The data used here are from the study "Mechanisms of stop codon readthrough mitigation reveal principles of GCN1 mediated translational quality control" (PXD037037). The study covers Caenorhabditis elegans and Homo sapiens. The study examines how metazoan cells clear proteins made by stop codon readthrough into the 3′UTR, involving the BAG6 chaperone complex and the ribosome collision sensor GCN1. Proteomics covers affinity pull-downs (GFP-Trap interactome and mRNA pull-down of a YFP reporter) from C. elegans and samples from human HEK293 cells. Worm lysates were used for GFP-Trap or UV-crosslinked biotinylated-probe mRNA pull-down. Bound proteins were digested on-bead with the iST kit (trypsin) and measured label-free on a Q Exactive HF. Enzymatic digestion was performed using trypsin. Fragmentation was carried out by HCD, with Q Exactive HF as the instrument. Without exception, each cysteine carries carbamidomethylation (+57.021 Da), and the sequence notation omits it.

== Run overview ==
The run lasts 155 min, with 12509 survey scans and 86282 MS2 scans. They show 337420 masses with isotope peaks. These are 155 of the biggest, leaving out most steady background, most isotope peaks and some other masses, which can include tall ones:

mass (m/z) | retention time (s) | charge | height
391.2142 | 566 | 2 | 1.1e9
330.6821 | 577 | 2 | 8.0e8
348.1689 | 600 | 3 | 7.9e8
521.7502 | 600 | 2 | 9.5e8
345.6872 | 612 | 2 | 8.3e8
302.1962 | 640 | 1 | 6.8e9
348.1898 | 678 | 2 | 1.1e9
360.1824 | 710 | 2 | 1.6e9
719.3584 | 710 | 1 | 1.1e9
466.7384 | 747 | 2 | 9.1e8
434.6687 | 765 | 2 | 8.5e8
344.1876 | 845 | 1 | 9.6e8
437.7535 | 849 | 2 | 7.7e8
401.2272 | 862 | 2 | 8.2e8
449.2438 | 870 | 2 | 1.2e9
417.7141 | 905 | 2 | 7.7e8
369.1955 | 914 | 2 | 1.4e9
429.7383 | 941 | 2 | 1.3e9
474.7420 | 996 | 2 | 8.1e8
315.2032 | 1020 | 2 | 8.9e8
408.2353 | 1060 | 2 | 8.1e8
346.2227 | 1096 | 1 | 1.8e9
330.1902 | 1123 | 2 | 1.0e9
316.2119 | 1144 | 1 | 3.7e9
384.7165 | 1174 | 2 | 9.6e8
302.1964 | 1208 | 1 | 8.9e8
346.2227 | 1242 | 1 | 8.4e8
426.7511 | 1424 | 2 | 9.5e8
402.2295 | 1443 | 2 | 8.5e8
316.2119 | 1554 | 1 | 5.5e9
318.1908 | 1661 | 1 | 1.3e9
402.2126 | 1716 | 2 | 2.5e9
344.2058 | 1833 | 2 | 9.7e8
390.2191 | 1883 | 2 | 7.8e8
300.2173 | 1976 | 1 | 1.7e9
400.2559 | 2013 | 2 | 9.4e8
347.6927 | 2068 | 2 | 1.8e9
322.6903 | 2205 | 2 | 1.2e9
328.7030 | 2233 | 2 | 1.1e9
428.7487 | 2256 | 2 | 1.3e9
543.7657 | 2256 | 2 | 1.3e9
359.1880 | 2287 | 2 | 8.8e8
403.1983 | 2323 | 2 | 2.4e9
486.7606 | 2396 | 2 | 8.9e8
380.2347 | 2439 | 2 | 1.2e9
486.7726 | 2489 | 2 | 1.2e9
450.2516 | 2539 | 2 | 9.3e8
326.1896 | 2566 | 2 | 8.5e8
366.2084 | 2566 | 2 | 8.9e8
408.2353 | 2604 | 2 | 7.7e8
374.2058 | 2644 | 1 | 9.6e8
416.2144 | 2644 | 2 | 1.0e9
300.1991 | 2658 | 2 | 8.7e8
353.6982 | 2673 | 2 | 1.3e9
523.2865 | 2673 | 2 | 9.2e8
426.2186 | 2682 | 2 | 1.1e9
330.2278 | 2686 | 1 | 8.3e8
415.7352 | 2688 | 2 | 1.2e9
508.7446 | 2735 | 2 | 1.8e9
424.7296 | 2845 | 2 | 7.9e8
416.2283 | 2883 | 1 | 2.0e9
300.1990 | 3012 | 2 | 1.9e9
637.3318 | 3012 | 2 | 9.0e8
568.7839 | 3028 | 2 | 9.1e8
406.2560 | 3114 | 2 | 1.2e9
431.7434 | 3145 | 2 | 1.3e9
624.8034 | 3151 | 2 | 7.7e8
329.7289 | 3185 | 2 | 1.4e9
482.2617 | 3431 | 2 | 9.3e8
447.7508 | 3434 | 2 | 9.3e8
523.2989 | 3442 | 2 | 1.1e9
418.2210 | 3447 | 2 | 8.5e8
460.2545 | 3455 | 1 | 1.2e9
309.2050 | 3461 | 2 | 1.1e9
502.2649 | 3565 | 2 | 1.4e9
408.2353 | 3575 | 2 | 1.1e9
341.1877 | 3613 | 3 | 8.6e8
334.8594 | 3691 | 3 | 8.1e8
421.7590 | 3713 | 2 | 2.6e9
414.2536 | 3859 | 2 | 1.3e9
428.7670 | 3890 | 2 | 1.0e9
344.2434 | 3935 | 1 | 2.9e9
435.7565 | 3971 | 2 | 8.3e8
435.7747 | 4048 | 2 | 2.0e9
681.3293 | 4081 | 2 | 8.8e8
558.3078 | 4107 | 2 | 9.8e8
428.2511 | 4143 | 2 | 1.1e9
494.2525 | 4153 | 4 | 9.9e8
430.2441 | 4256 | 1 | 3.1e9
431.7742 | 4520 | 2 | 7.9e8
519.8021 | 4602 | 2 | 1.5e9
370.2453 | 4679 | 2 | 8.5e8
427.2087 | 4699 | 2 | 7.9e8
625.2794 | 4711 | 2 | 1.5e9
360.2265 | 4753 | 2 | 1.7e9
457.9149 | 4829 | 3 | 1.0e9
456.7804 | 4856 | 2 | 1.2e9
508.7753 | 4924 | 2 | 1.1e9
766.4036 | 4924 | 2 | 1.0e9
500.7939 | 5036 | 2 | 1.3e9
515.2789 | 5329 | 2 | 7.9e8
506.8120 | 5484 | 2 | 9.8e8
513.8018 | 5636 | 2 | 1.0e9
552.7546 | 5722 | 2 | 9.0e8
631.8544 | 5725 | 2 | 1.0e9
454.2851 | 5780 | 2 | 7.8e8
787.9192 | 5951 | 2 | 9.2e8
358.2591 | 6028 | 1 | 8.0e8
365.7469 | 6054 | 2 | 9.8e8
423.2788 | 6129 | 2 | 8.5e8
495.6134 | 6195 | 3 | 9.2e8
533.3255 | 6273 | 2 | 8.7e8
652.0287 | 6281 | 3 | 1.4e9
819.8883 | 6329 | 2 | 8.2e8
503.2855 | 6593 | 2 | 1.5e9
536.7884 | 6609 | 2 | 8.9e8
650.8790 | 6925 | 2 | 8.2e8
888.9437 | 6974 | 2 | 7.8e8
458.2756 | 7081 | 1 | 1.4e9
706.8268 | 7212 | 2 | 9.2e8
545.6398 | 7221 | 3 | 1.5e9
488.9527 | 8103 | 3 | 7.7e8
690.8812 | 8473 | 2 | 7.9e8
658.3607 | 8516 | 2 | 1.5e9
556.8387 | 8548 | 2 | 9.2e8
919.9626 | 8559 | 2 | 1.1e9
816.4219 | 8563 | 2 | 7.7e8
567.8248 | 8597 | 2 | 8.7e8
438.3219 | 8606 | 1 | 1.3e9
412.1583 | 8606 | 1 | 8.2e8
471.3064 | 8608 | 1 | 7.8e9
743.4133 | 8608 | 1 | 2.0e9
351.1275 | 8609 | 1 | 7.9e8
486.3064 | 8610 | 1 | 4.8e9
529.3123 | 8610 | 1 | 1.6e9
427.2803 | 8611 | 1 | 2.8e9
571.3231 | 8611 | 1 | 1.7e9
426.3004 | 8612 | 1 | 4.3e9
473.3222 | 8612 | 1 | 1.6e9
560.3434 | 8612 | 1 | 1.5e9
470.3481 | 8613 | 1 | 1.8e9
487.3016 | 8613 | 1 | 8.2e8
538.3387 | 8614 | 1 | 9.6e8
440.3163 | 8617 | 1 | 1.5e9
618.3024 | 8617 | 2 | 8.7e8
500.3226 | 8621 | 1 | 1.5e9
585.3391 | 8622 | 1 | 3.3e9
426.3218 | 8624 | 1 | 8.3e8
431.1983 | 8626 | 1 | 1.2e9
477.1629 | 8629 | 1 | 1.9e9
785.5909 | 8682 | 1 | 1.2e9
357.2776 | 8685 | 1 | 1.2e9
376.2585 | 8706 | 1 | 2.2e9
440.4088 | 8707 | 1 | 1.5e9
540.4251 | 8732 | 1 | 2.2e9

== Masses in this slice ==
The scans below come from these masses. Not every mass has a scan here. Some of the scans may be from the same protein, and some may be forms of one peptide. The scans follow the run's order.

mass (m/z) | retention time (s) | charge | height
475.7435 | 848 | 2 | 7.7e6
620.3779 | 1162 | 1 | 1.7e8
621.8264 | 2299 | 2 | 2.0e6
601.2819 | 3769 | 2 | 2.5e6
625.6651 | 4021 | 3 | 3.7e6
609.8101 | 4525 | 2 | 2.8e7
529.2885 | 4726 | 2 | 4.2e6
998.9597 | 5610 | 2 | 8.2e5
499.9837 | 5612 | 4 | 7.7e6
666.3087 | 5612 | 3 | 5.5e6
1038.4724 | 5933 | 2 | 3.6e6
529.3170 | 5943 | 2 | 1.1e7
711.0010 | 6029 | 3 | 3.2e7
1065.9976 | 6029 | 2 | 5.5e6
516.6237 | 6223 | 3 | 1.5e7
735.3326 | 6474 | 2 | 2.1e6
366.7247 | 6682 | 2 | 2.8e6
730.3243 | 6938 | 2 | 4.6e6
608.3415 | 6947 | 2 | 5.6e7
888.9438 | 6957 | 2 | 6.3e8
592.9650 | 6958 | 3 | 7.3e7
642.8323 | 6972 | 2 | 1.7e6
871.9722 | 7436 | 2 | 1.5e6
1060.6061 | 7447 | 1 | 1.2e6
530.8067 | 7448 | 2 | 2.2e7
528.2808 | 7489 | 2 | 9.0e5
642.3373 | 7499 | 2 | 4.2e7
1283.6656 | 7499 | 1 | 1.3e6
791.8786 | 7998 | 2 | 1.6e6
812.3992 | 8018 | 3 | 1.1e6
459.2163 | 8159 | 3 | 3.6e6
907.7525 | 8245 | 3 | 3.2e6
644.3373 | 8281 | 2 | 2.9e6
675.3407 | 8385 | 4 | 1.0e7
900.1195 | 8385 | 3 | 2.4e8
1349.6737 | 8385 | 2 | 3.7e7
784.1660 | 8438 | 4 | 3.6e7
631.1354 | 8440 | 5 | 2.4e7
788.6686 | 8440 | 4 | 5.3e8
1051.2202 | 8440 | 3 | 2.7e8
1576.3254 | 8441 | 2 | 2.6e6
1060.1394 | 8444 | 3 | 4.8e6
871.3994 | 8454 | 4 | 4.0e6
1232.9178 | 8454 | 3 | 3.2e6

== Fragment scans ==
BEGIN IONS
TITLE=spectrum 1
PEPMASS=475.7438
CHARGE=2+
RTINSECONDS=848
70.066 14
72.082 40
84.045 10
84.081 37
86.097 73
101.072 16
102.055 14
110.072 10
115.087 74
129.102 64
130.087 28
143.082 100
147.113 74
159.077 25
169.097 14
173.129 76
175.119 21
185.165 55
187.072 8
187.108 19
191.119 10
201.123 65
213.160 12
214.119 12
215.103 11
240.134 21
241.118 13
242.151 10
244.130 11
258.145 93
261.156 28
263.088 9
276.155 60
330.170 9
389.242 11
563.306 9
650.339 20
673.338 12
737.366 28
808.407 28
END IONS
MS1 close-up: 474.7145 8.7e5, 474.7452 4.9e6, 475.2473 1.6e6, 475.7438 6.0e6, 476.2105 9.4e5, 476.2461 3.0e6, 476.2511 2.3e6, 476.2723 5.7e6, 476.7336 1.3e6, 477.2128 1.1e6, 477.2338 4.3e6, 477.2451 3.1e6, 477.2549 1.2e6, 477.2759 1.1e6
Identified fragments:
E-H2O immonium 84.045
K-NH3 immonium 84.081
L/I immonium 86.097
E immonium 102.055
a2 115.087
y1-H2O 129.102
y1-NH3 130.087
b2 143.082
y1 147.113
int AS 159.077
int SL-CO 173.129
int SL 201.123
b3 214.119
y2-H2O 258.145
y2 276.155
int SLE 330.170
y3 389.242
y5 563.306
y6 650.339
y7 737.366
y8 808.407
Top candidate: AAASSSSLEK - confident

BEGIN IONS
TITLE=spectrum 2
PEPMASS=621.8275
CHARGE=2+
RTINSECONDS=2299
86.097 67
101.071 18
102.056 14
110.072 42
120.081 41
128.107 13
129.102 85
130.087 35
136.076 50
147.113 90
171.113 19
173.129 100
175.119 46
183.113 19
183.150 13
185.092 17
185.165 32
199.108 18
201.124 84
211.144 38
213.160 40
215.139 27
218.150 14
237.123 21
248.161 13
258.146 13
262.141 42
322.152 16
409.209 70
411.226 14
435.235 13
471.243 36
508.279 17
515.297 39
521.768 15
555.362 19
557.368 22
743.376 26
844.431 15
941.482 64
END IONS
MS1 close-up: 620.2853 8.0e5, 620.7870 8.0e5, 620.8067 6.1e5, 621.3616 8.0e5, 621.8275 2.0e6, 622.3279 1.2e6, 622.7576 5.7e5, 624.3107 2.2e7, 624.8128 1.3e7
Identified fragments:
L/I immonium 86.097
a2 173.129
y1 175.119
b2-H2O 183.113
b2 201.124
y9^2+ 471.243
y5 515.297
y10^2+ 521.768
y7 743.376
y8 844.431
y9 941.482
Top candidate: SITPTNNPTAAR - confident

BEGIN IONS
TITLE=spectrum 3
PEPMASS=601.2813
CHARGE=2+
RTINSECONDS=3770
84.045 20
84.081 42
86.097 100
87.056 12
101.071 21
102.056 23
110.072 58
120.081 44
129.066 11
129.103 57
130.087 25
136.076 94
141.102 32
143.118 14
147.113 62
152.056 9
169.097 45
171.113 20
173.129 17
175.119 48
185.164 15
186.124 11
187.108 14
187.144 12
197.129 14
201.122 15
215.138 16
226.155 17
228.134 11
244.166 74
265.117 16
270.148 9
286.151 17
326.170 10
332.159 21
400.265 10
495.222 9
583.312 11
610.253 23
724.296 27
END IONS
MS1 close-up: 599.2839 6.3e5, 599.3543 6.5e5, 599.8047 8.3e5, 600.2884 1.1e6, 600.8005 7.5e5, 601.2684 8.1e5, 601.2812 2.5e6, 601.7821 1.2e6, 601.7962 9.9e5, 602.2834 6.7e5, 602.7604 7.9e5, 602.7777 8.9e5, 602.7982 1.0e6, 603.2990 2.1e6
Identified fragments: no assignments
Top candidate: unidentified

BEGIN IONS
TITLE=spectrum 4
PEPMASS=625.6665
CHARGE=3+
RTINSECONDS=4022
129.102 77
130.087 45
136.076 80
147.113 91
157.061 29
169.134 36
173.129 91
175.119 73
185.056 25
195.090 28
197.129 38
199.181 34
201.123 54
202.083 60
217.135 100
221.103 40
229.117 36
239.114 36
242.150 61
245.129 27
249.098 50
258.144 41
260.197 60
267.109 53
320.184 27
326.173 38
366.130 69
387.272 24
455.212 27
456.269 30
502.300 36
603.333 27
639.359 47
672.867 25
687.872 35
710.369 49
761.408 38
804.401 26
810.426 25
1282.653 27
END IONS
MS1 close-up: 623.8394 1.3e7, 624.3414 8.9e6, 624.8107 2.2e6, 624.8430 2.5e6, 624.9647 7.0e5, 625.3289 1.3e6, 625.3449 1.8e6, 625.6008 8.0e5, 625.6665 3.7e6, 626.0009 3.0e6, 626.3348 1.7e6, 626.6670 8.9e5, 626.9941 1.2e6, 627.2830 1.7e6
Identified fragments:
y1 175.119
b3 242.150
y5^2+ 320.184
y3 387.272
y4 502.300
y5 639.359
y12 1282.653
Top candidate: GAILTHGSLSNNAHDIVR - probable

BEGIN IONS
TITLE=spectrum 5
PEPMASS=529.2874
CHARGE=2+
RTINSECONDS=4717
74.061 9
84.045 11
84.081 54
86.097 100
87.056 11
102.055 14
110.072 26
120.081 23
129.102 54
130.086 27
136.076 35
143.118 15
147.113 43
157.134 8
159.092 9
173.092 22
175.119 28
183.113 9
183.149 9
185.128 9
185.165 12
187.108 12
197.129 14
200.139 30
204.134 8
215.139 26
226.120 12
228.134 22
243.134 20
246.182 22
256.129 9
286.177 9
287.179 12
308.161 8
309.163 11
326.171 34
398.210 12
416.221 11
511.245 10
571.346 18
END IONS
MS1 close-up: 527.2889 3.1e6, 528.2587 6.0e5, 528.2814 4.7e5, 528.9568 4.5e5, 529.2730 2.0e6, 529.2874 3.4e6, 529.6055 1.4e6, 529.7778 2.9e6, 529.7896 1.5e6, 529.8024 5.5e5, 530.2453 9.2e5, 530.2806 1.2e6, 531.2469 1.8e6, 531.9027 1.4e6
Identified fragments:
K-NH3 immonium 84.081
L/I immonium 86.097
y1-H2O 129.102
y1-NH3 130.086
y1 147.113
W immonium 159.092
b2-H2O 226.120
y2 246.182
y5^2+ 286.177
int PLD 326.171
y5 571.346
Top candidate: KN(deam)GWPLDVK - possible

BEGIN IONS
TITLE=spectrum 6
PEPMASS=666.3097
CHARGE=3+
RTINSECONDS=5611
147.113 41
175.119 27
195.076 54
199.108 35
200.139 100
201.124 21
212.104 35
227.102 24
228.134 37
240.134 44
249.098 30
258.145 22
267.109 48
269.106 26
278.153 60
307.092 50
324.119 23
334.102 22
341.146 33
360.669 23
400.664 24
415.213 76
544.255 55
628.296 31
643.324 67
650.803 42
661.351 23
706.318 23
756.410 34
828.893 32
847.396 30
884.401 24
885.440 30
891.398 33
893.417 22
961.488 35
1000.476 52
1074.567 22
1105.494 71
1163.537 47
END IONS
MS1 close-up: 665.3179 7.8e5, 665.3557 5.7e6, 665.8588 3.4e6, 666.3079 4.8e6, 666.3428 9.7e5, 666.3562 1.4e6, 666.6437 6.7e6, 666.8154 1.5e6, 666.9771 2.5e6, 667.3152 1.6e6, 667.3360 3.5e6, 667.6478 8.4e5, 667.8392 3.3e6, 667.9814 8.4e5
Identified fragments:
y1 147.113
b2-NH3 195.076
int PE-CO 199.108
int NI-CO 200.139
b2 212.104
int PE 227.102
int NI 228.134
int EH-H2O 249.098
int EH 267.109
int HM 269.106
y2 278.153
b3-NH3 324.119
b3 341.146
y3 415.213
y4 544.255
y15^3+ 628.296
y5 643.324
y10^2+ 650.803
y11-H2O^2+ 706.318
y6 756.410
y13^2+ 828.893
y14-H2O^2+ 884.401
y14^2+ 893.417
y8 1000.476
y9 1163.537
Top candidate: NPENIEHYDELVEHMK - confident

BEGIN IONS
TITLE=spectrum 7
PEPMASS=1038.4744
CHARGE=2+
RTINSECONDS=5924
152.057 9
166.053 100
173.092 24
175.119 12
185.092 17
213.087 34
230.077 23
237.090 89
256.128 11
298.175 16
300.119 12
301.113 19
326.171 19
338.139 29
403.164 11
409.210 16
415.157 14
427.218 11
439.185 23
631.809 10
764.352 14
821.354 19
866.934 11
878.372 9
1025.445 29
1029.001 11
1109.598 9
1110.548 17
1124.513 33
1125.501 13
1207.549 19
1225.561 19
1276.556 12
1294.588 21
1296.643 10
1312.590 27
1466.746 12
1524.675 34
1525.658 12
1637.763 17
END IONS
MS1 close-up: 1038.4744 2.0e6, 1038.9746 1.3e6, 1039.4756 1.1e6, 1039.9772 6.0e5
Identified fragments:
y1 166.053
y2-CH4SO 173.092
int SP 185.092
int PD 213.087
b2 230.077
y2 237.090
int SPD 300.119
b3 301.113
int PDI 326.171
y3 338.139
b4 415.157
int PDIT 427.218
y4 439.185
y7 764.352
b8 821.354
b9 878.372
b10 1025.445
b11 1124.513
b12-H2O 1207.549
b12 1225.561
b13-H2O 1294.588
b13 1312.590
b15 1524.675
b16 1637.763
Top candidate: NDANPATHGFVTSPDITTAM(ox) - confident

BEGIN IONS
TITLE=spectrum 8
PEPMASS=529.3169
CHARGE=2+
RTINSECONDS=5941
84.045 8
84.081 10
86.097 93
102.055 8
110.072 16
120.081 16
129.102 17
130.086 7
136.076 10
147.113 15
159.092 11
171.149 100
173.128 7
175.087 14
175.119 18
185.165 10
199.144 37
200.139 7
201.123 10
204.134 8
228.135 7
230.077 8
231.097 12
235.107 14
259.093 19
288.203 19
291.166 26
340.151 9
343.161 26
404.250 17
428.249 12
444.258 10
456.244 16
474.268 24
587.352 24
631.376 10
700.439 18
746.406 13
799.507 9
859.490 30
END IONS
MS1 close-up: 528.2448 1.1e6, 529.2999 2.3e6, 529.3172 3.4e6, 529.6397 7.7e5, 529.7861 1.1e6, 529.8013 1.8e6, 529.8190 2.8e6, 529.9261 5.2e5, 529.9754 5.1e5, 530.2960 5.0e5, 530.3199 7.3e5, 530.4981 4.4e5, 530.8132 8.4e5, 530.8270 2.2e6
Identified fragments:
K-NH3 immonium 84.081
L/I immonium 86.097
y1-H2O 129.102
y1-NH3 130.086
y1 147.113
a2 171.149
int IS-CO 173.128
b2 199.144
int NI-CO 200.139
int IS 201.123
y2 204.134
int NI 228.135
int DN 230.077
y3 291.166
int LDN 343.161
y4 404.250
int NIIS 428.249
int LDNI 456.244
y6 631.376
y7 746.406
y8 859.490
Top candidate: VVLDNIISGK - confident

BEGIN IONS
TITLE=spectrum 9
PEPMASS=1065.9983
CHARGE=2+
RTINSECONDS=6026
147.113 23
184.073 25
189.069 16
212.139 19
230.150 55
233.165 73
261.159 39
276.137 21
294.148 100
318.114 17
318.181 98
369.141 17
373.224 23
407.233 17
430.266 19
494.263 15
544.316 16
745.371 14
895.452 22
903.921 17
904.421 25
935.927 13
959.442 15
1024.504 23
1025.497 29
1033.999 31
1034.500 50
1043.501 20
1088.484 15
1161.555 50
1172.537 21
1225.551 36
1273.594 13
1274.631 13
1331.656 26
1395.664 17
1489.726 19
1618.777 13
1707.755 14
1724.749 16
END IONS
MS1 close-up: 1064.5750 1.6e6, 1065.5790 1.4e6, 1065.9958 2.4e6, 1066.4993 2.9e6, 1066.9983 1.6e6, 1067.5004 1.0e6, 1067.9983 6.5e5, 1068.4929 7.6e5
Identified fragments:
y1 147.113
int GM 189.069
y2-CH4SO 230.150
a2 233.165
b2 261.159
y2-H2O 276.137
y2 294.148
int GME 318.114
b3 318.181
y3 407.233
y4-CH4SO 430.266
y4 494.263
y8-CH4SO 895.452
y17-CH4SO^2+ 903.921
y17-CH4SO^2+ M+1 904.421
y17^2+ 935.927
y8 959.442
b10-H2O 1025.497
p-CH4SO^2+ 1033.999
p-CH4SO^2+ M+1 1034.500
b10 1043.501
y9 1088.484
y10-CH4SO 1161.555
b11 1172.537
y10 1225.551
b12 1273.594
y11-CH4SO 1274.631
y12-CH4SO 1331.656
y12 1395.664
y14-CH4SO 1489.726
y15-CH4SO 1618.777
b16 1724.749
Top candidate: FLGMESAGIHETSYNSIM(ox)K - confident

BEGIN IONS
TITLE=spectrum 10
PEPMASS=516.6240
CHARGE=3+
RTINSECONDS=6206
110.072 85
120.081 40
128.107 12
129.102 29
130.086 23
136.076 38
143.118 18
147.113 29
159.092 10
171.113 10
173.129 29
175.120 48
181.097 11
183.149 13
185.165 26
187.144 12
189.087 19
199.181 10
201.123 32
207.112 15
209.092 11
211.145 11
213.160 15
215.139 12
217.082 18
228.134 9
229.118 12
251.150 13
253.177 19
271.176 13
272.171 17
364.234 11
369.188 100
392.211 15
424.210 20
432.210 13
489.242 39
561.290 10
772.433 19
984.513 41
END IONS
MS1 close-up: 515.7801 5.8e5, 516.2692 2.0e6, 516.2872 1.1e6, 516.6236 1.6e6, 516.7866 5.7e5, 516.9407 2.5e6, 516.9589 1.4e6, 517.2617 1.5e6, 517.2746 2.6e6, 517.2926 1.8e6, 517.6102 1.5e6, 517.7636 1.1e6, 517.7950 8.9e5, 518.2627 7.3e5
Identified fragments:
H immonium 110.072
a2 173.129
y1 175.120
b2 201.123
int GIG 228.134
int ILH 364.234
y5 489.242
y11^2+ 561.290
y8 772.433
y10 984.513
Top candidate: VTILHPDLGIGGAER - probable

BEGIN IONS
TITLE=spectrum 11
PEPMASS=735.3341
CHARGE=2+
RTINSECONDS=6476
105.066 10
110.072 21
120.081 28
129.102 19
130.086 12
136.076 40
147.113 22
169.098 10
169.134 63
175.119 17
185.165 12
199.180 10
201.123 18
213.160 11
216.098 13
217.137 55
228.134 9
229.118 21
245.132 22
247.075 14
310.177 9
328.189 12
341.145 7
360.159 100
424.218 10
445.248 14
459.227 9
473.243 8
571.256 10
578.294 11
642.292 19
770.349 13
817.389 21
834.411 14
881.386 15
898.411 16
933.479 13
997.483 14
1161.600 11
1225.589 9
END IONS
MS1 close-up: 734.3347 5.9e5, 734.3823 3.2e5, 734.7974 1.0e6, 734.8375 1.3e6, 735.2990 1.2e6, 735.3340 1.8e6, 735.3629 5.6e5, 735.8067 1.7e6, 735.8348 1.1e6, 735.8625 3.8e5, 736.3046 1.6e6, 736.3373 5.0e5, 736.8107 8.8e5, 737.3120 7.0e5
Identified fragments:
y1-H2O 129.102
y1-NH3 130.086
Y immonium 136.076
y1 147.113
b2 216.098
y2 310.177
Top candidate: SQDGDVLDQW(ox)YK - unlikely

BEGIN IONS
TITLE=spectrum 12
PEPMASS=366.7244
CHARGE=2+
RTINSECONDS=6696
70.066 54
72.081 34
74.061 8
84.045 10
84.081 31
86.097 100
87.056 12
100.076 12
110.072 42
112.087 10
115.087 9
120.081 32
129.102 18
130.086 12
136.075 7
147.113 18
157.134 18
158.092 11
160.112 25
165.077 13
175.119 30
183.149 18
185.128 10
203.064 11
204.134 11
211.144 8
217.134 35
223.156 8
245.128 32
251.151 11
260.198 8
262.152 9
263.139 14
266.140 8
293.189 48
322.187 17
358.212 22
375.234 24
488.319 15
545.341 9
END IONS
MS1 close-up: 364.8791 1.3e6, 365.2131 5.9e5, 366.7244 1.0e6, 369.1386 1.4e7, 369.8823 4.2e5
Identified fragments: no assignments
Top candidate: unidentified

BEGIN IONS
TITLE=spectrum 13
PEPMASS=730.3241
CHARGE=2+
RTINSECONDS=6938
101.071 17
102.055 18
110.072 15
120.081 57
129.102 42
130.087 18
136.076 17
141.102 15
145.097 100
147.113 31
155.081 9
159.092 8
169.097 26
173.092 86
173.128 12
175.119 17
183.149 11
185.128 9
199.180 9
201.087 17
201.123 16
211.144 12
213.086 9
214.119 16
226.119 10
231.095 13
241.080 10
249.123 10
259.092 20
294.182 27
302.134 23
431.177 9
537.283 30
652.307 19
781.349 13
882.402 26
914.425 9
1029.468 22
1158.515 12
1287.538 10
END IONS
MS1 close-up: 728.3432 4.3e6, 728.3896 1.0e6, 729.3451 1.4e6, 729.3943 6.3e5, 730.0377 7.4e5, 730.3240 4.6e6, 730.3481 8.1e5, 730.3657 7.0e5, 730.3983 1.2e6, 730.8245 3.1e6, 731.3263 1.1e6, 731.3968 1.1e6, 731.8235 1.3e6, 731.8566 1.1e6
Identified fragments:
E immonium 102.055
F immonium 120.081
y1-H2O 129.102
y1-NH3 130.087
a2 145.097
y1 147.113
b2-H2O 155.081
W immonium 159.092
b2 173.092
int AE 201.087
int FT 249.123
int EE 259.092
y2 294.182
b3 302.134
b4 431.177
y4 537.283
y5 652.307
y6 781.349
y7 882.402
y8 1029.468
y9 1158.515
y10 1287.538
Top candidate: TAEEFTEDGWFK - confident

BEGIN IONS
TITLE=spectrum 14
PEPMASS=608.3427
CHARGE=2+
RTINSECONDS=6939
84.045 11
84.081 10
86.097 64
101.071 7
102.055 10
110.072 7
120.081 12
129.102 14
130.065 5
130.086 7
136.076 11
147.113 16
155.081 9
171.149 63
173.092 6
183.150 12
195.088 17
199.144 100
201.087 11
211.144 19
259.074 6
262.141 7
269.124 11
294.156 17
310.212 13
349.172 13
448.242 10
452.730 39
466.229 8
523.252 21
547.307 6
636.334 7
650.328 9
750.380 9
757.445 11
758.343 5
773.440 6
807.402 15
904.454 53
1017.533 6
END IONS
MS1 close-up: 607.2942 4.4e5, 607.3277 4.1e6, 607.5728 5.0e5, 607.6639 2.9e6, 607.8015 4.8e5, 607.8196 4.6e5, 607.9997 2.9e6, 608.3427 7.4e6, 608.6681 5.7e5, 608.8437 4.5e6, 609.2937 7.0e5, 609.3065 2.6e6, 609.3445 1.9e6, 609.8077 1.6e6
Identified fragments:
K-NH3 immonium 84.081
L/I immonium 86.097
F immonium 120.081
y1-H2O 129.102
y1-NH3 130.086
y1 147.113
int PG 155.081
a2 171.149
int IP-CO 183.150
b2 199.144
int IP 211.144
y2 262.141
int PGN 269.124
int VIP 310.212
y9^2+ 452.730
y4 466.229
y5 523.252
y6 636.334
y7 750.380
y8 807.402
y9 904.454
y10 1017.533
Top candidate: VVIPGNLGFGDK - confident

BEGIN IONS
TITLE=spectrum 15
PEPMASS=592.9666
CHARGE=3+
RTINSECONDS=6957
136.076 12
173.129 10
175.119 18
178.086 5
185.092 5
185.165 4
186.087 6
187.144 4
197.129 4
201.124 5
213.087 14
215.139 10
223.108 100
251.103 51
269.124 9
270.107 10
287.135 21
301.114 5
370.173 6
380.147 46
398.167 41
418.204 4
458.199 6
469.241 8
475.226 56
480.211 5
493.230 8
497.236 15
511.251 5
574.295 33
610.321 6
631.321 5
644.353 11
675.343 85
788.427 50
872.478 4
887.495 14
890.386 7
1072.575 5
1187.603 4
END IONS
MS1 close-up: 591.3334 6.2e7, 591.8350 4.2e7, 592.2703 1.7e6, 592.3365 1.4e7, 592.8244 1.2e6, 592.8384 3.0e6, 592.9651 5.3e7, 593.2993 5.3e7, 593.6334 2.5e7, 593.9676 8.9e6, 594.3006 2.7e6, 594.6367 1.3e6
Identified fragments:
Y immonium 136.076
int TV-CO 173.129
y1 175.119
int PD-CO 185.092
int GQ 186.087
int IT-CO 187.144
int IT-H2O 197.129
int TV 201.124
int PD 213.087
int IT 215.139
a2 223.108
b2 251.103
int PDG 270.107
y2-NH3 287.135
int DGQ 301.114
b3 380.147
int PDGQ 398.167
y3 418.204
y4-NH3 458.199
y4 475.226
b4 493.230
int PDGQV 497.236
y5 574.295
int PDGQVI 610.321
y6 675.343
y7 788.427
y8 887.495
b8 890.386
y10 1072.575
y11 1187.603
Top candidate: SYELPDGQVITVGNER - confident

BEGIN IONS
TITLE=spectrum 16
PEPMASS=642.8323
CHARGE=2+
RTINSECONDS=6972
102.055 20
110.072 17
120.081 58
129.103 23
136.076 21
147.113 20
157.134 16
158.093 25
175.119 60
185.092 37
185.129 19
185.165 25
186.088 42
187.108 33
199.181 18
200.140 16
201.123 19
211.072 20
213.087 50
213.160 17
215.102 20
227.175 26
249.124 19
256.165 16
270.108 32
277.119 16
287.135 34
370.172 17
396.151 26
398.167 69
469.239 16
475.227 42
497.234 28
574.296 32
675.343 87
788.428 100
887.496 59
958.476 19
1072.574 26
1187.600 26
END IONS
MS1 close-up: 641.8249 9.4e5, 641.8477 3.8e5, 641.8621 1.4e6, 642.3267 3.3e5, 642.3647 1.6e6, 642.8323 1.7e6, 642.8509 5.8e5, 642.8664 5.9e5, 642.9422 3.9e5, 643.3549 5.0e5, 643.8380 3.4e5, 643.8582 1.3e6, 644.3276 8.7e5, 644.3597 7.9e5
Compared with scan 15, this peptide measures about 492.23 Da lighter. Recurring here: scan 15's y1, y4, y5, y6, y7, y8, y10 and y11. Shifted by that mass: that scan's b8 to 398.167 (b4 here).
Identified fragments:
E immonium 102.055
y1-NH3 158.093
y1 175.119
a2 185.092
int VI-CO 185.165
int GQ 186.088
int TV 201.123
b2 213.087
int VI 213.160
b3 270.108
y2-NH3 287.135
a4 370.172
b4 398.167
a5 469.239
y4 475.227
b5 497.234
y5 574.296
y6 675.343
y7 788.428
y8 887.496
y10 1072.574
y11 1187.600
Top candidate: PDGQVITVGNER - confident

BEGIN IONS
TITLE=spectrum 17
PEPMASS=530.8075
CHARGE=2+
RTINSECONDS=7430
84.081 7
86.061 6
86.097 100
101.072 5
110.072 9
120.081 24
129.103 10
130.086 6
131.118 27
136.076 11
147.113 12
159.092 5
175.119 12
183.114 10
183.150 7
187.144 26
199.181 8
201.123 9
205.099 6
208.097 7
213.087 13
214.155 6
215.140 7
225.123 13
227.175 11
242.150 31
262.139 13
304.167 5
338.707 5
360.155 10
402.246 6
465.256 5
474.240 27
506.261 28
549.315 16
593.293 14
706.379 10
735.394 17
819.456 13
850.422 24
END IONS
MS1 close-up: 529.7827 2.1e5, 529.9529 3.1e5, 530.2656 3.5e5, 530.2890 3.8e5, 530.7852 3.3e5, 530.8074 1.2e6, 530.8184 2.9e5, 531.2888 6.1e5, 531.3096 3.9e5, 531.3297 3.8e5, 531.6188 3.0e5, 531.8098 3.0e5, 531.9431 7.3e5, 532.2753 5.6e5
Identified fragments:
K-NH3 immonium 84.081
L/I immonium 86.097
Q immonium 101.072
F immonium 120.081
y1-H2O 129.103
y1-NH3 130.086
y1 147.113
int LS-H2O 183.114
int LL-CO 199.181
int LS 201.123
a2 214.155
b2-NH3 225.123
int LL 227.175
b2 242.150
y2 262.139
int PFD 360.155
y8-H2O^2+ 465.256
y4 506.261
y5 593.293
y6 706.379
y7 819.456
Top candidate: LQLLSPFDK - confident
Looks chimeric with: IPDWFLNR (2+, m/z 530.78): y1 175.119, y3 402.246, y4 549.315, y5 735.394, y6 850.422

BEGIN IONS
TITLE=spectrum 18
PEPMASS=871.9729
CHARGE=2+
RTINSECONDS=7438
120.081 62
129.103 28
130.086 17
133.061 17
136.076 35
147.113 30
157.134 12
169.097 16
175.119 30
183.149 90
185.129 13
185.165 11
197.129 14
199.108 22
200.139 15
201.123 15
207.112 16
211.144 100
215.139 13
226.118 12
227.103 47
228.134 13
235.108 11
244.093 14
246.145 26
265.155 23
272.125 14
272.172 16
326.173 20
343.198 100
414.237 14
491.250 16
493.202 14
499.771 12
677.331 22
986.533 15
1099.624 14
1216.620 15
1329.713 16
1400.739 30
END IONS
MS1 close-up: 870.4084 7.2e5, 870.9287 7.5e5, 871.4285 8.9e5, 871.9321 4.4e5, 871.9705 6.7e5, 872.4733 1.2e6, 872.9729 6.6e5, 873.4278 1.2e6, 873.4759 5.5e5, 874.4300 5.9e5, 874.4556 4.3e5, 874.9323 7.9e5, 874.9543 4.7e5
Identified fragments:
y1 133.061
a2 157.134
b2 185.129
y2-H2O 228.134
y2 246.145
y3-NH3 326.173
y3 343.198
y4 414.237
int PEEH 493.202
b6 677.331
b9 986.533
b10 1099.624
b12 1329.713
b13 1400.739
Top candidate: IAPEEHPVLLTEAPLN - confident

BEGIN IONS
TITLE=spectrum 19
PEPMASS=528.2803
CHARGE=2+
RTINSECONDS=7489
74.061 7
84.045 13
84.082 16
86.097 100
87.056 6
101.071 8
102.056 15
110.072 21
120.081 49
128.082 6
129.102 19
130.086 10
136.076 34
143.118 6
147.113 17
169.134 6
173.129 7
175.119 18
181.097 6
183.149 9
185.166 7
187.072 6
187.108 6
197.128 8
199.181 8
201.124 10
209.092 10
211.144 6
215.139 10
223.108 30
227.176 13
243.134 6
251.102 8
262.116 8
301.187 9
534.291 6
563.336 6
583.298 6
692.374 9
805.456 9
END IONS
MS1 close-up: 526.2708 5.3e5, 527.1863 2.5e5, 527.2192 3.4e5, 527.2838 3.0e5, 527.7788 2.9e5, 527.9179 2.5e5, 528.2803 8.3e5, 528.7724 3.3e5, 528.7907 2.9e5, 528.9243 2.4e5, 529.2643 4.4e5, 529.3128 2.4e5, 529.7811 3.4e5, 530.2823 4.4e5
Identified fragments:
T immonium 74.061
K-NH3 immonium 84.082
L/I immonium 86.097
N immonium 87.056
F immonium 120.081
y1-H2O 129.102
y1-NH3 130.086
y1 147.113
b2 262.116
y6 534.291
Top candidate: FNFLATAGSK - possible

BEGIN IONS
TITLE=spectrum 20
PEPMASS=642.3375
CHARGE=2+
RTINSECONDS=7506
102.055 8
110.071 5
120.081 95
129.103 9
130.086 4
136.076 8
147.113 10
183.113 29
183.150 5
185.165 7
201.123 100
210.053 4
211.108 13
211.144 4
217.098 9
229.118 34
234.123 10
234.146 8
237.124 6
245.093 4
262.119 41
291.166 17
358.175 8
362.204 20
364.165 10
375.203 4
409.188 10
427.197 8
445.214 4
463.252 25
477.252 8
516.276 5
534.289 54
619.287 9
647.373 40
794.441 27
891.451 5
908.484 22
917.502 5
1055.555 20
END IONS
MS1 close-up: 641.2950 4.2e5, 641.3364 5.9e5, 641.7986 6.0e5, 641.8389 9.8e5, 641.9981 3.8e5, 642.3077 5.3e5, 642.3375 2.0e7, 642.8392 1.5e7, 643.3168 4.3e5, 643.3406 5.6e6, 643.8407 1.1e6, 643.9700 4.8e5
Identified fragments:
a1 102.055
F immonium 120.081
y1-H2O 129.103
y1-NH3 130.086
y1 147.113
a2 201.123
b2-H2O 211.108
b2 229.118
int FN-CO 234.123
y2 234.146
int FN 262.119
y3 291.166
b3-H2O 358.175
y4 362.204
int NFL 375.203
int FNF 409.188
y5 463.252
y6-H2O 516.276
y6 534.289
b5-H2O 619.287
y7 647.373
y8 794.441
y9-NH3 891.451
y9 908.484
y10 1055.555
Top candidate: EVFNFLATAGSK - confident

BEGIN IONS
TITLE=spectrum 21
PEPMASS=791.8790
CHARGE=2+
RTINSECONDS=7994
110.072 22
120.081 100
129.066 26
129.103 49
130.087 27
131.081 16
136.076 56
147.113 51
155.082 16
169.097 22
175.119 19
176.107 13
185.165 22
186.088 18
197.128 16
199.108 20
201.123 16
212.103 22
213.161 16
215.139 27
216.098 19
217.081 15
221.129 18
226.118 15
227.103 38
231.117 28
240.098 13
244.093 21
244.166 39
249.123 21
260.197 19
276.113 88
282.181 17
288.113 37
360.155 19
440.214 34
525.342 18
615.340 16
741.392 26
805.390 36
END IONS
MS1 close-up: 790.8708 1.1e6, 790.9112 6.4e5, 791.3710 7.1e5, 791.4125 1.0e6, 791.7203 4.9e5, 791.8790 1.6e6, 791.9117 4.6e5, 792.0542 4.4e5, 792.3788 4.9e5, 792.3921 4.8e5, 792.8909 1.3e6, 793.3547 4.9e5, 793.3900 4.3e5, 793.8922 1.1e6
Identified fragments: no assignments
Top candidate: no reliable match

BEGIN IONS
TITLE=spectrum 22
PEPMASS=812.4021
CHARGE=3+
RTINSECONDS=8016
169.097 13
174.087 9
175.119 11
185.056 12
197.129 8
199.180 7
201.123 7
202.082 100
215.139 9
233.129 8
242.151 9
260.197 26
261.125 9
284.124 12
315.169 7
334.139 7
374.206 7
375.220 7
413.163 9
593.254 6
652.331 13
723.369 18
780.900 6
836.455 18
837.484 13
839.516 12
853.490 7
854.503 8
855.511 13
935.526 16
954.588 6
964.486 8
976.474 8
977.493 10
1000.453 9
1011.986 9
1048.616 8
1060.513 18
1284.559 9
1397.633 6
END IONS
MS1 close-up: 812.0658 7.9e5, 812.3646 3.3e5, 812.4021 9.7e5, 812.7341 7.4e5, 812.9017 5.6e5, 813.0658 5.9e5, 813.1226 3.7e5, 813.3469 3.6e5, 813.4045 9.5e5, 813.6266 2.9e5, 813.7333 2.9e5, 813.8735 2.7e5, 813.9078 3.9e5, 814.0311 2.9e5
Identified fragments:
int PA 169.097
a2 174.087
b2-NH3 185.056
b2 202.082
int IAG 242.151
y2 260.197
int PAD 284.124
b3 315.169
y3 375.220
y6 652.331
y7 723.369
y14^2+ 780.900
y8 836.455
y9 935.526
y17^2+ 976.474
y18^2+ 1011.986
y10 1048.616
y19^2+ 1060.513
Top candidate: SNLPADEFSQCHLVIAGGYDLK at M+1 - confident

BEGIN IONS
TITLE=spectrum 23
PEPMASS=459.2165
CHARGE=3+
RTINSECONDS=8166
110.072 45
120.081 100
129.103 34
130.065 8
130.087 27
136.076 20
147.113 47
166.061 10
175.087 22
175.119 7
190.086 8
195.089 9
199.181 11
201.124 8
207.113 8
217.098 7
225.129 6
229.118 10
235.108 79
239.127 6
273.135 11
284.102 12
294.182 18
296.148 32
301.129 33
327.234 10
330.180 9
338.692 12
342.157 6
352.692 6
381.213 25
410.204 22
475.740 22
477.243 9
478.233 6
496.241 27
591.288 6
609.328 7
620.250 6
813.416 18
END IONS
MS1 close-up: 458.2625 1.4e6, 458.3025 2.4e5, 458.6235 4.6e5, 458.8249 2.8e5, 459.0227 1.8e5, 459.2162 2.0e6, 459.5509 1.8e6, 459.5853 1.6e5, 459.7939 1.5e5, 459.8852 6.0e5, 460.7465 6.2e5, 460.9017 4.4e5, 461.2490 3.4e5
Identified fragments:
H immonium 110.072
F immonium 120.081
y1-H2O 129.103
y1-NH3 130.087
Y immonium 136.076
y1 147.113
int HG 195.089
int ID-CO 201.124
int ID 229.118
a2 235.108
int YH-CO 273.135
y2 294.182
int YH 301.129
int HGF 342.157
y3 381.213
y8^2+ 475.740
y4-H2O 478.233
y4 496.241
y5 609.328
b5 620.250
y7 813.416
Top candidate: DFYHGFIDSFK - confident

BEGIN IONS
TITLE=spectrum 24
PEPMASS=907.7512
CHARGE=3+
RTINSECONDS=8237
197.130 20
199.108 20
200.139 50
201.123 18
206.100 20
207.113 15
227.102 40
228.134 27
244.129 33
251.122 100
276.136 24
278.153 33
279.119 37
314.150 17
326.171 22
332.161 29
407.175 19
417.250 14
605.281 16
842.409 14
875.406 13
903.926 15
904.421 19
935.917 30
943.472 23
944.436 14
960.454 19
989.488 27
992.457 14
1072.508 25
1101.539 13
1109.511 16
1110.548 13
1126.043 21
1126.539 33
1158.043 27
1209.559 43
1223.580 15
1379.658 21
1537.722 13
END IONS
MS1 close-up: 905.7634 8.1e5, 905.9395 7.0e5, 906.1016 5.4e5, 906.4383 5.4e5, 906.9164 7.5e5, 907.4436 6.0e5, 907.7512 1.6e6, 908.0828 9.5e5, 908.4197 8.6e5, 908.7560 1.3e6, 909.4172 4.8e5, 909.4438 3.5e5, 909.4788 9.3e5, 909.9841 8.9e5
Identified fragments:
int SI 201.123
a2 251.122
int FQ 276.136
y2 278.153
b2 279.119
int PSF-H2O 314.150
int PSF 332.161
b3 407.175
y10^2+ 605.281
y7 842.409
y17-CH4SO^2+ 903.926
y17-CH4SO^2+ M+1 904.421
y17^2+ 935.917
y18^2+ 992.457
y9 1072.508
y20^2+ 1109.511
y21-CH4SO^2+ 1126.043
y21-CH4SO^2+ M+1 1126.539
y21^2+ 1158.043
y10 1209.559
y12 1379.658
y14 1537.722
Top candidate: MFQPSFLGM(ox)ESAGIHETSYNSIMK - confident

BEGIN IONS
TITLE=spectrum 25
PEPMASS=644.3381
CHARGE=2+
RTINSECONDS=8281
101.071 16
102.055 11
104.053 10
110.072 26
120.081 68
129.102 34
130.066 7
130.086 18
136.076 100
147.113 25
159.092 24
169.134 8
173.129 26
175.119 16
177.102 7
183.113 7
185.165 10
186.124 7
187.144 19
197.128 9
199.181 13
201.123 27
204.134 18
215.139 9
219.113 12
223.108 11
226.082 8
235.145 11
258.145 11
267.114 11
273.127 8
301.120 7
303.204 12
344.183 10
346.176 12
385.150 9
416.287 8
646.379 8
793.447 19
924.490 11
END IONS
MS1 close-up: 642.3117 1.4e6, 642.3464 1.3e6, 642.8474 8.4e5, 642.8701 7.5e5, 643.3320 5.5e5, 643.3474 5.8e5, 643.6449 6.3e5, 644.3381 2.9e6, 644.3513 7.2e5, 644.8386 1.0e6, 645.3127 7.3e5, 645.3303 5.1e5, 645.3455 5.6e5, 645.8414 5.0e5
Identified fragments:
E immonium 102.055
M immonium 104.053
F immonium 120.081
y1-H2O 129.102
y1-NH3 130.086
Y immonium 136.076
y1 147.113
a2 173.129
b2-H2O 183.113
y2-H2O 186.124
b2 201.123
y2 204.134
y3 303.204
int TEL 344.183
b3-H2O 346.176
y4 416.287
y6 646.379
y7 793.447
y8 924.490
Top candidate: ISYMFTELVGK - confident

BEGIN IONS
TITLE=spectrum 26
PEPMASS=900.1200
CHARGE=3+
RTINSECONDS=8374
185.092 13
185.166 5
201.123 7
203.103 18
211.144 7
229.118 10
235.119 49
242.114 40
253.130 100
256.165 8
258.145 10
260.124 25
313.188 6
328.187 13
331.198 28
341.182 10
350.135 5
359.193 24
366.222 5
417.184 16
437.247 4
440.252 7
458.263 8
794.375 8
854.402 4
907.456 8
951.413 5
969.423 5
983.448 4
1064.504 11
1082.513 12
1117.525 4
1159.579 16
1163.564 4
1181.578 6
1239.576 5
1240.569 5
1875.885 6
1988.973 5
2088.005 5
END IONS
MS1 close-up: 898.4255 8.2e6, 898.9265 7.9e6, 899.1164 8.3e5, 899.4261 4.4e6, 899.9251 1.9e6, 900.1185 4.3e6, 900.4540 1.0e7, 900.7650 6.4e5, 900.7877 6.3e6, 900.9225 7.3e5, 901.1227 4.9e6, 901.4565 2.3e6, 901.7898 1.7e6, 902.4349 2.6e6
Identified fragments:
b2-H2O 185.092
int VT 201.123
b2 203.103
int PI 211.144
int LD 229.118
y2-H2O 235.119
b3-H2O 242.114
y2 253.130
int GVV 256.165
int TGV 258.145
b3 260.124
int VLD 328.187
a4 331.198
b4-H2O 341.182
int YEG 350.135
b4 359.193
y4 437.247
b5-H2O 440.252
b5 458.263
y20^2+ 1064.504
y10 1159.579
Top candidate: TTGVVLDSGDGVTHTVPIYEGYALPH - probable

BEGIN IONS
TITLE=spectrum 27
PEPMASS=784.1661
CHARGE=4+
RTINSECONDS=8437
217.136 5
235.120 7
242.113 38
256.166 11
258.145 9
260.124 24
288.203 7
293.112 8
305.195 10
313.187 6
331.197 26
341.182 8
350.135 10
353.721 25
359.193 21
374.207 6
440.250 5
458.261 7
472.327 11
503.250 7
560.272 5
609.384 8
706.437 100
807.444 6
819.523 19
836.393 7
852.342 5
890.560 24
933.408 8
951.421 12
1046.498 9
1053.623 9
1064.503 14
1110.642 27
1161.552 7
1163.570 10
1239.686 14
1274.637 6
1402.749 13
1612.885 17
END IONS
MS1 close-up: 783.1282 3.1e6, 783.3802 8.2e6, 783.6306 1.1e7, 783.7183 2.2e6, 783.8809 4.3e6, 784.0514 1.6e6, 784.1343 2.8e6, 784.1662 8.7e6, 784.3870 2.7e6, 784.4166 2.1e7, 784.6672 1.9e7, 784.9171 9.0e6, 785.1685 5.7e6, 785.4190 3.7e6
Identified fragments:
int PH 235.120
b3-H2O 242.113
int GVV 256.166
int TGV 258.145
b3 260.124
y2 288.203
int YE 293.112
y5^2+ 305.195
a4 331.197
b4-H2O 341.182
int YEG 350.135
y6^2+ 353.721
b4 359.193
int PIY 374.207
b5-H2O 440.250
b5 458.261
y4 472.327
int PIYE 503.250
int PIYEG 560.272
y5 609.384
y6 706.437
y7 819.523
y8 890.560
y9 1053.623
y10 1110.642
y11 1239.686
y12 1402.749
y14 1612.885
Top candidate: TTGVVLDSGD(-h2o)GVTHTVPIYEGYALPHAILR - unlikely; else TTGVVLD(-h2o)SGDGVTHTVPIYEGYALPHAILR - unlikely; else TTGVVLDS(-h2o)GDGVTHTVPIYEGYALPHAILR - unlikely
The site of the modification is ambiguous.

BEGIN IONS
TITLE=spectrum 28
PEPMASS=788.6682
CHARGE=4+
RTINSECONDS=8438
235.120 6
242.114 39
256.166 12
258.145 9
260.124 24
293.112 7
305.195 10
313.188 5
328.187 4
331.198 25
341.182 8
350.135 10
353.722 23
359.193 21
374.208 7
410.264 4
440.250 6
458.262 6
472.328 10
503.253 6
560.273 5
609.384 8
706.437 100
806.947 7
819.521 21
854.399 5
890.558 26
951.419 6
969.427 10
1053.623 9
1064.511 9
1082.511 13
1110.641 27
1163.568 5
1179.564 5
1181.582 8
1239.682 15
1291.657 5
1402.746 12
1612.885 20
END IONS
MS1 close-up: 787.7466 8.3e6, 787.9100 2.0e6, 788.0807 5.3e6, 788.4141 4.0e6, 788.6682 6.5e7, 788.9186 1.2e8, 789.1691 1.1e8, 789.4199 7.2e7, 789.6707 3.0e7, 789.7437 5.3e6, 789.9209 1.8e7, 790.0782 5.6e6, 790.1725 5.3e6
Compared with scan 26, the neutral mass is about 453.31 Da heavier. The peaks in common include that scan's b3, b4 and b5. Shifted by that mass: that scan's y2 to 706.437 (y6 here), y4 to 890.558 (y8 here), y10 to 1612.885 (y14 here).
Identified fragments:
int PH 235.120
b3-H2O 242.114
int GVV 256.166
int TGV 258.145
b3 260.124
int YE 293.112
y5^2+ 305.195
int VLD 328.187
a4 331.198
b4-H2O 341.182
int YEG 350.135
y6^2+ 353.722
b4 359.193
int PIY 374.208
y7^2+ 410.264
b5-H2O 440.250
b5 458.262
y4 472.328
int PIYE 503.253
int PIYEG 560.273
y5 609.384
y6 706.437
y14^2+ 806.947
y7 819.521
y8 890.558
y9 1053.623
y10 1110.641
y11 1239.682
y12 1402.746
y14 1612.885
Top candidate: TTGVVLDSGDGVTHTVPIYEGYALPHAILR - probable

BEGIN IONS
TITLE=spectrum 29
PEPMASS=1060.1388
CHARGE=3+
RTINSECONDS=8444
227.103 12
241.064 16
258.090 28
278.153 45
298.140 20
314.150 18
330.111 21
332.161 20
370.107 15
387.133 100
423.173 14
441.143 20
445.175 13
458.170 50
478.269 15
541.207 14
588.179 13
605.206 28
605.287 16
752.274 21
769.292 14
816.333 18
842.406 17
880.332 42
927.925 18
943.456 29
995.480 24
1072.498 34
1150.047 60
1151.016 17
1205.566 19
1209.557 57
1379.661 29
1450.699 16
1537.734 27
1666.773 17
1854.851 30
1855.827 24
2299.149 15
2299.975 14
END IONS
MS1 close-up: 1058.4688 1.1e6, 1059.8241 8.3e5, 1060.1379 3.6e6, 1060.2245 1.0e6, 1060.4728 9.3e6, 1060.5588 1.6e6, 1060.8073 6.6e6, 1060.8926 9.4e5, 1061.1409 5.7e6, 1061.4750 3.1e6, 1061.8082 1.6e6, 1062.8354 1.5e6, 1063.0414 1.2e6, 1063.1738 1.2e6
Relative to scan 24, the neutral mass is about 457.16 Da heavier. Recurring here: scan 24's y2, y7, y9, y10, y10^2+, y12 and y14.
Identified fragments:
int PE 227.103
b2 258.090
y2 278.153
int PEA 298.140
int PSF-H2O 314.150
int PSF 332.161
b3 387.133
int M(ox)FQ 423.173
int PEAM(ox) 445.175
b4 458.170
y4 478.269
b5-CH4SO 541.207
b5 605.206
y10^2+ 605.287
b6 752.274
b7-CH4SO 816.333
y7 842.406
b7 880.332
y17^2+ 927.925
y8 943.456
y9 1072.498
y21^2+ 1150.047
y22-NH3^2+ 1205.566
y10 1209.557
y12 1379.661
y13 1450.699
y14 1537.734
y15 1666.773
y17 1854.851
Top candidate: CPEAM(ox)FQPSFLGMESAGIHETSYNSIMK - confident

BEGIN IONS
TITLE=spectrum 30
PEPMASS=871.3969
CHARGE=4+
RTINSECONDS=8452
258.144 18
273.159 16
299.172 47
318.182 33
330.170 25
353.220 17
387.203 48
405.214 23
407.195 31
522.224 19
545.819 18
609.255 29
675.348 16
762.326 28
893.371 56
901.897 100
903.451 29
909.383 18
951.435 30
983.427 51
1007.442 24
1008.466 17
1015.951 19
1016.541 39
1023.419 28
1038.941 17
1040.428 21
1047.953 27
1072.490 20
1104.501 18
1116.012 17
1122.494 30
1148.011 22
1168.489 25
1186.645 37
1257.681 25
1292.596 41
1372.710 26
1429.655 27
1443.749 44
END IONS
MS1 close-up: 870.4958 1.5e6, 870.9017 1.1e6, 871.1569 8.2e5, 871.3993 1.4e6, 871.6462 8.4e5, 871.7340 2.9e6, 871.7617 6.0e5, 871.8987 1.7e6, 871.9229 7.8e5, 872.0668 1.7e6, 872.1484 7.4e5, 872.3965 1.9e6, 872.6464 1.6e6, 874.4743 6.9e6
Identified fragments: no assignments
Top candidate: none found

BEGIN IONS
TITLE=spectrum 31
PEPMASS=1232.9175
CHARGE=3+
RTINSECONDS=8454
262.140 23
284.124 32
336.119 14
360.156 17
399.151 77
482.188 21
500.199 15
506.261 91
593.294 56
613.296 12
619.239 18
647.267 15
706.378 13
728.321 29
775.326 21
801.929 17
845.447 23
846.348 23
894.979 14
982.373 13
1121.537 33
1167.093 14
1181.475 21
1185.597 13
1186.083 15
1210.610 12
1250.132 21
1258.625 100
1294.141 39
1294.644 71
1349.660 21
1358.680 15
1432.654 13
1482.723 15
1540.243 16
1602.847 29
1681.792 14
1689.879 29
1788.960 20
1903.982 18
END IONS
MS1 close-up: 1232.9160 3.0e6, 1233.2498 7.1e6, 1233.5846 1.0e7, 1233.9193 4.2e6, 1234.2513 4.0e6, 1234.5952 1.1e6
Against scan 17, the neutral mass is about 2636.13 Da heavier. Recurring here: scan 17's y2, y4, y5 and y6.
Identified fragments:
y2 262.140
int PGE 284.124
b3 336.119
int PFD 360.156
int DPGE 399.151
int PGEDT 500.199
y4 506.261
y5 593.294
b6 619.239
int PGEDTF 647.267
y6 706.378
y14^2+ 801.929
y15^2+ 845.447
y16^2+ 894.979
b9 982.373
b11 1181.475
y24-NH3^2+ 1250.132
y24^2+ 1258.625
y26-NH3^2+ 1349.660
y14 1602.847
y15 1689.879
y16 1788.960
y17 1903.982
Top candidate: GYDPGEDTFQAPSGSGQVDVSPSSDRLQLLSPFDK - probable

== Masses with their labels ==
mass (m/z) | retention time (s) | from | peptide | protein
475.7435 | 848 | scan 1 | AAASSSSLEK | a variant or close relative of act-1
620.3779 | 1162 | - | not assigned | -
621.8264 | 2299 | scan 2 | SITPTNNPTAAR | epg-4
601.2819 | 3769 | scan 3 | not assigned | -
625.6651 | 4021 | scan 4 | GAILTHGSLSNNAHDIVR | acs-11
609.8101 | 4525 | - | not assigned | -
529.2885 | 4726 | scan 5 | KN(deam)GWPLDVK (only a guess) | aco-2, if the peptide is right
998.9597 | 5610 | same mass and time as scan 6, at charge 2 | NPENIEHYDELVEHMK | algn-2
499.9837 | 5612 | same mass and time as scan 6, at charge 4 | NPENIEHYDELVEHMK | algn-2
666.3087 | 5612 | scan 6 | NPENIEHYDELVEHMK | algn-2
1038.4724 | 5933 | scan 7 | NDANPATHGFVTSPDITTAM(ox) | aco-2
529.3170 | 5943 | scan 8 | VVLDNIISGK | clp-7
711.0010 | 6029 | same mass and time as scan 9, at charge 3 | FLGMESAGIHETSYNSIM(ox)K | act-1 (or a close relative)
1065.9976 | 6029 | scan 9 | FLGMESAGIHETSYNSIM(ox)K | act-1 (or a close relative)
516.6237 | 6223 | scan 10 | VTILHPDLGIGGAER | algn-2
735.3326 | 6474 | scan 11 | SQDGDVLDQW(ox)YK (only a guess) | fkb-5, if the peptide is right
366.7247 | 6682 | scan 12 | not assigned | -
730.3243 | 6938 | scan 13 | TAEEFTEDGWFK | acs-11
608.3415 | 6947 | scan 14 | VVIPGNLGFGDK | fkb-5
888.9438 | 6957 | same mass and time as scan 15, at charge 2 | SYELPDGQVITVGNER | act-1 (or a close relative)
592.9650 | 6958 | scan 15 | SYELPDGQVITVGNER | act-1 (or a close relative)
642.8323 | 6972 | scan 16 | PDGQVITVGNER | act-1 (or a close relative)
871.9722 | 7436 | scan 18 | IAPEEHPVLLTEAPLN | a variant or close relative of act-1
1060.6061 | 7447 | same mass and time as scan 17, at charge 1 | LQLLSPFDK | aco-2
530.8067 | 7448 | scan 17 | LQLLSPFDK | aco-2
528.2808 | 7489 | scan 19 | FNFLATAGSK (uncertain) | aco-2, if the peptide is right
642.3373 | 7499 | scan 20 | EVFNFLATAGSK | aco-2
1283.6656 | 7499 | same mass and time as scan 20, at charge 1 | EVFNFLATAGSK | aco-2
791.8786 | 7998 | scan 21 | not assigned | -
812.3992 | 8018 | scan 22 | SNLPADEFSQCHLVIAGGYDLK at M+1 | algn-2
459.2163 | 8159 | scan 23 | DFYHGFIDSFK | epg-4
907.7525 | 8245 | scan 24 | MFQPSFLGM(ox)ESAGIHETSYNSIMK | act-1
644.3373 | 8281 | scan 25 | ISYMFTELVGK | epg-4
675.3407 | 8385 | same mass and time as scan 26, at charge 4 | TTGVVLDSGDGVTHTVPIYEGYALPH | act-1 (or a close relative)
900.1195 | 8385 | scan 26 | TTGVVLDSGDGVTHTVPIYEGYALPH | act-1 (or a close relative)
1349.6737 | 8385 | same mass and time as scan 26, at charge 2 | TTGVVLDSGDGVTHTVPIYEGYALPH | act-1 (or a close relative)
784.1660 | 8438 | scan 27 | TTGVVLDSGD(-h2o)GVTHTVPIYEGYALPHAILR (only a guess) | act-1 (or a close relative), if the peptide is right
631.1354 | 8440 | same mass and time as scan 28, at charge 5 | TTGVVLDSGDGVTHTVPIYEGYALPHAILR | act-1 (or a close relative)
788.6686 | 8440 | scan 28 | TTGVVLDSGDGVTHTVPIYEGYALPHAILR | act-1 (or a close relative)
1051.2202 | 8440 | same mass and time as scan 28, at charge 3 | TTGVVLDSGDGVTHTVPIYEGYALPHAILR | act-1 (or a close relative)
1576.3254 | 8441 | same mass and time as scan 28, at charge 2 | TTGVVLDSGDGVTHTVPIYEGYALPHAILR | act-1 (or a close relative)
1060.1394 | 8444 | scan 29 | CPEAM(ox)FQPSFLGMESAGIHETSYNSIMK | act-1
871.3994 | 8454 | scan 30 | not assigned | -
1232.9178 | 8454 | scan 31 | GYDPGEDTFQAPSGSGQVDVSPSSDRLQLLSPFDK | aco-2

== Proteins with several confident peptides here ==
- Scans 1, 9, 15, 16, 18, 24, 26, 28 and 29: 9 peptides of Actin-1 (act-1, P0DM41) or of its close relatives. Scan 27 may belong here too.
- Scans 2, 23 and 25: 3 peptides of Ectopic P granules protein 4 (epg-4, Q20123). These scans cover residues 10-20, 285-295 and 299-310 of its 315 residues.
- Scans 4 and 13: 2 peptides of Fatty Acid CoA Synthetase family (acs-11, Q20264). These scans cover residues 182-199 and 367-378 of its 505 residues.
- Scans 6, 10 and 22: 3 peptides of Alpha-1,3/1,6-mannosyltransferase ALG2 (algn-2, Q19265). These scans cover residues 4-18 and 236-273 of its 400 residues.
- Scans 7, 17, 20 and 31: 4 peptides of Probable aconitate hydratase, mitochondrial (aco-2, P34455). These scans cover residues 146-157, 477-496 and 533-567 of its 777 residues. Scans 5 and 19 may belong here too.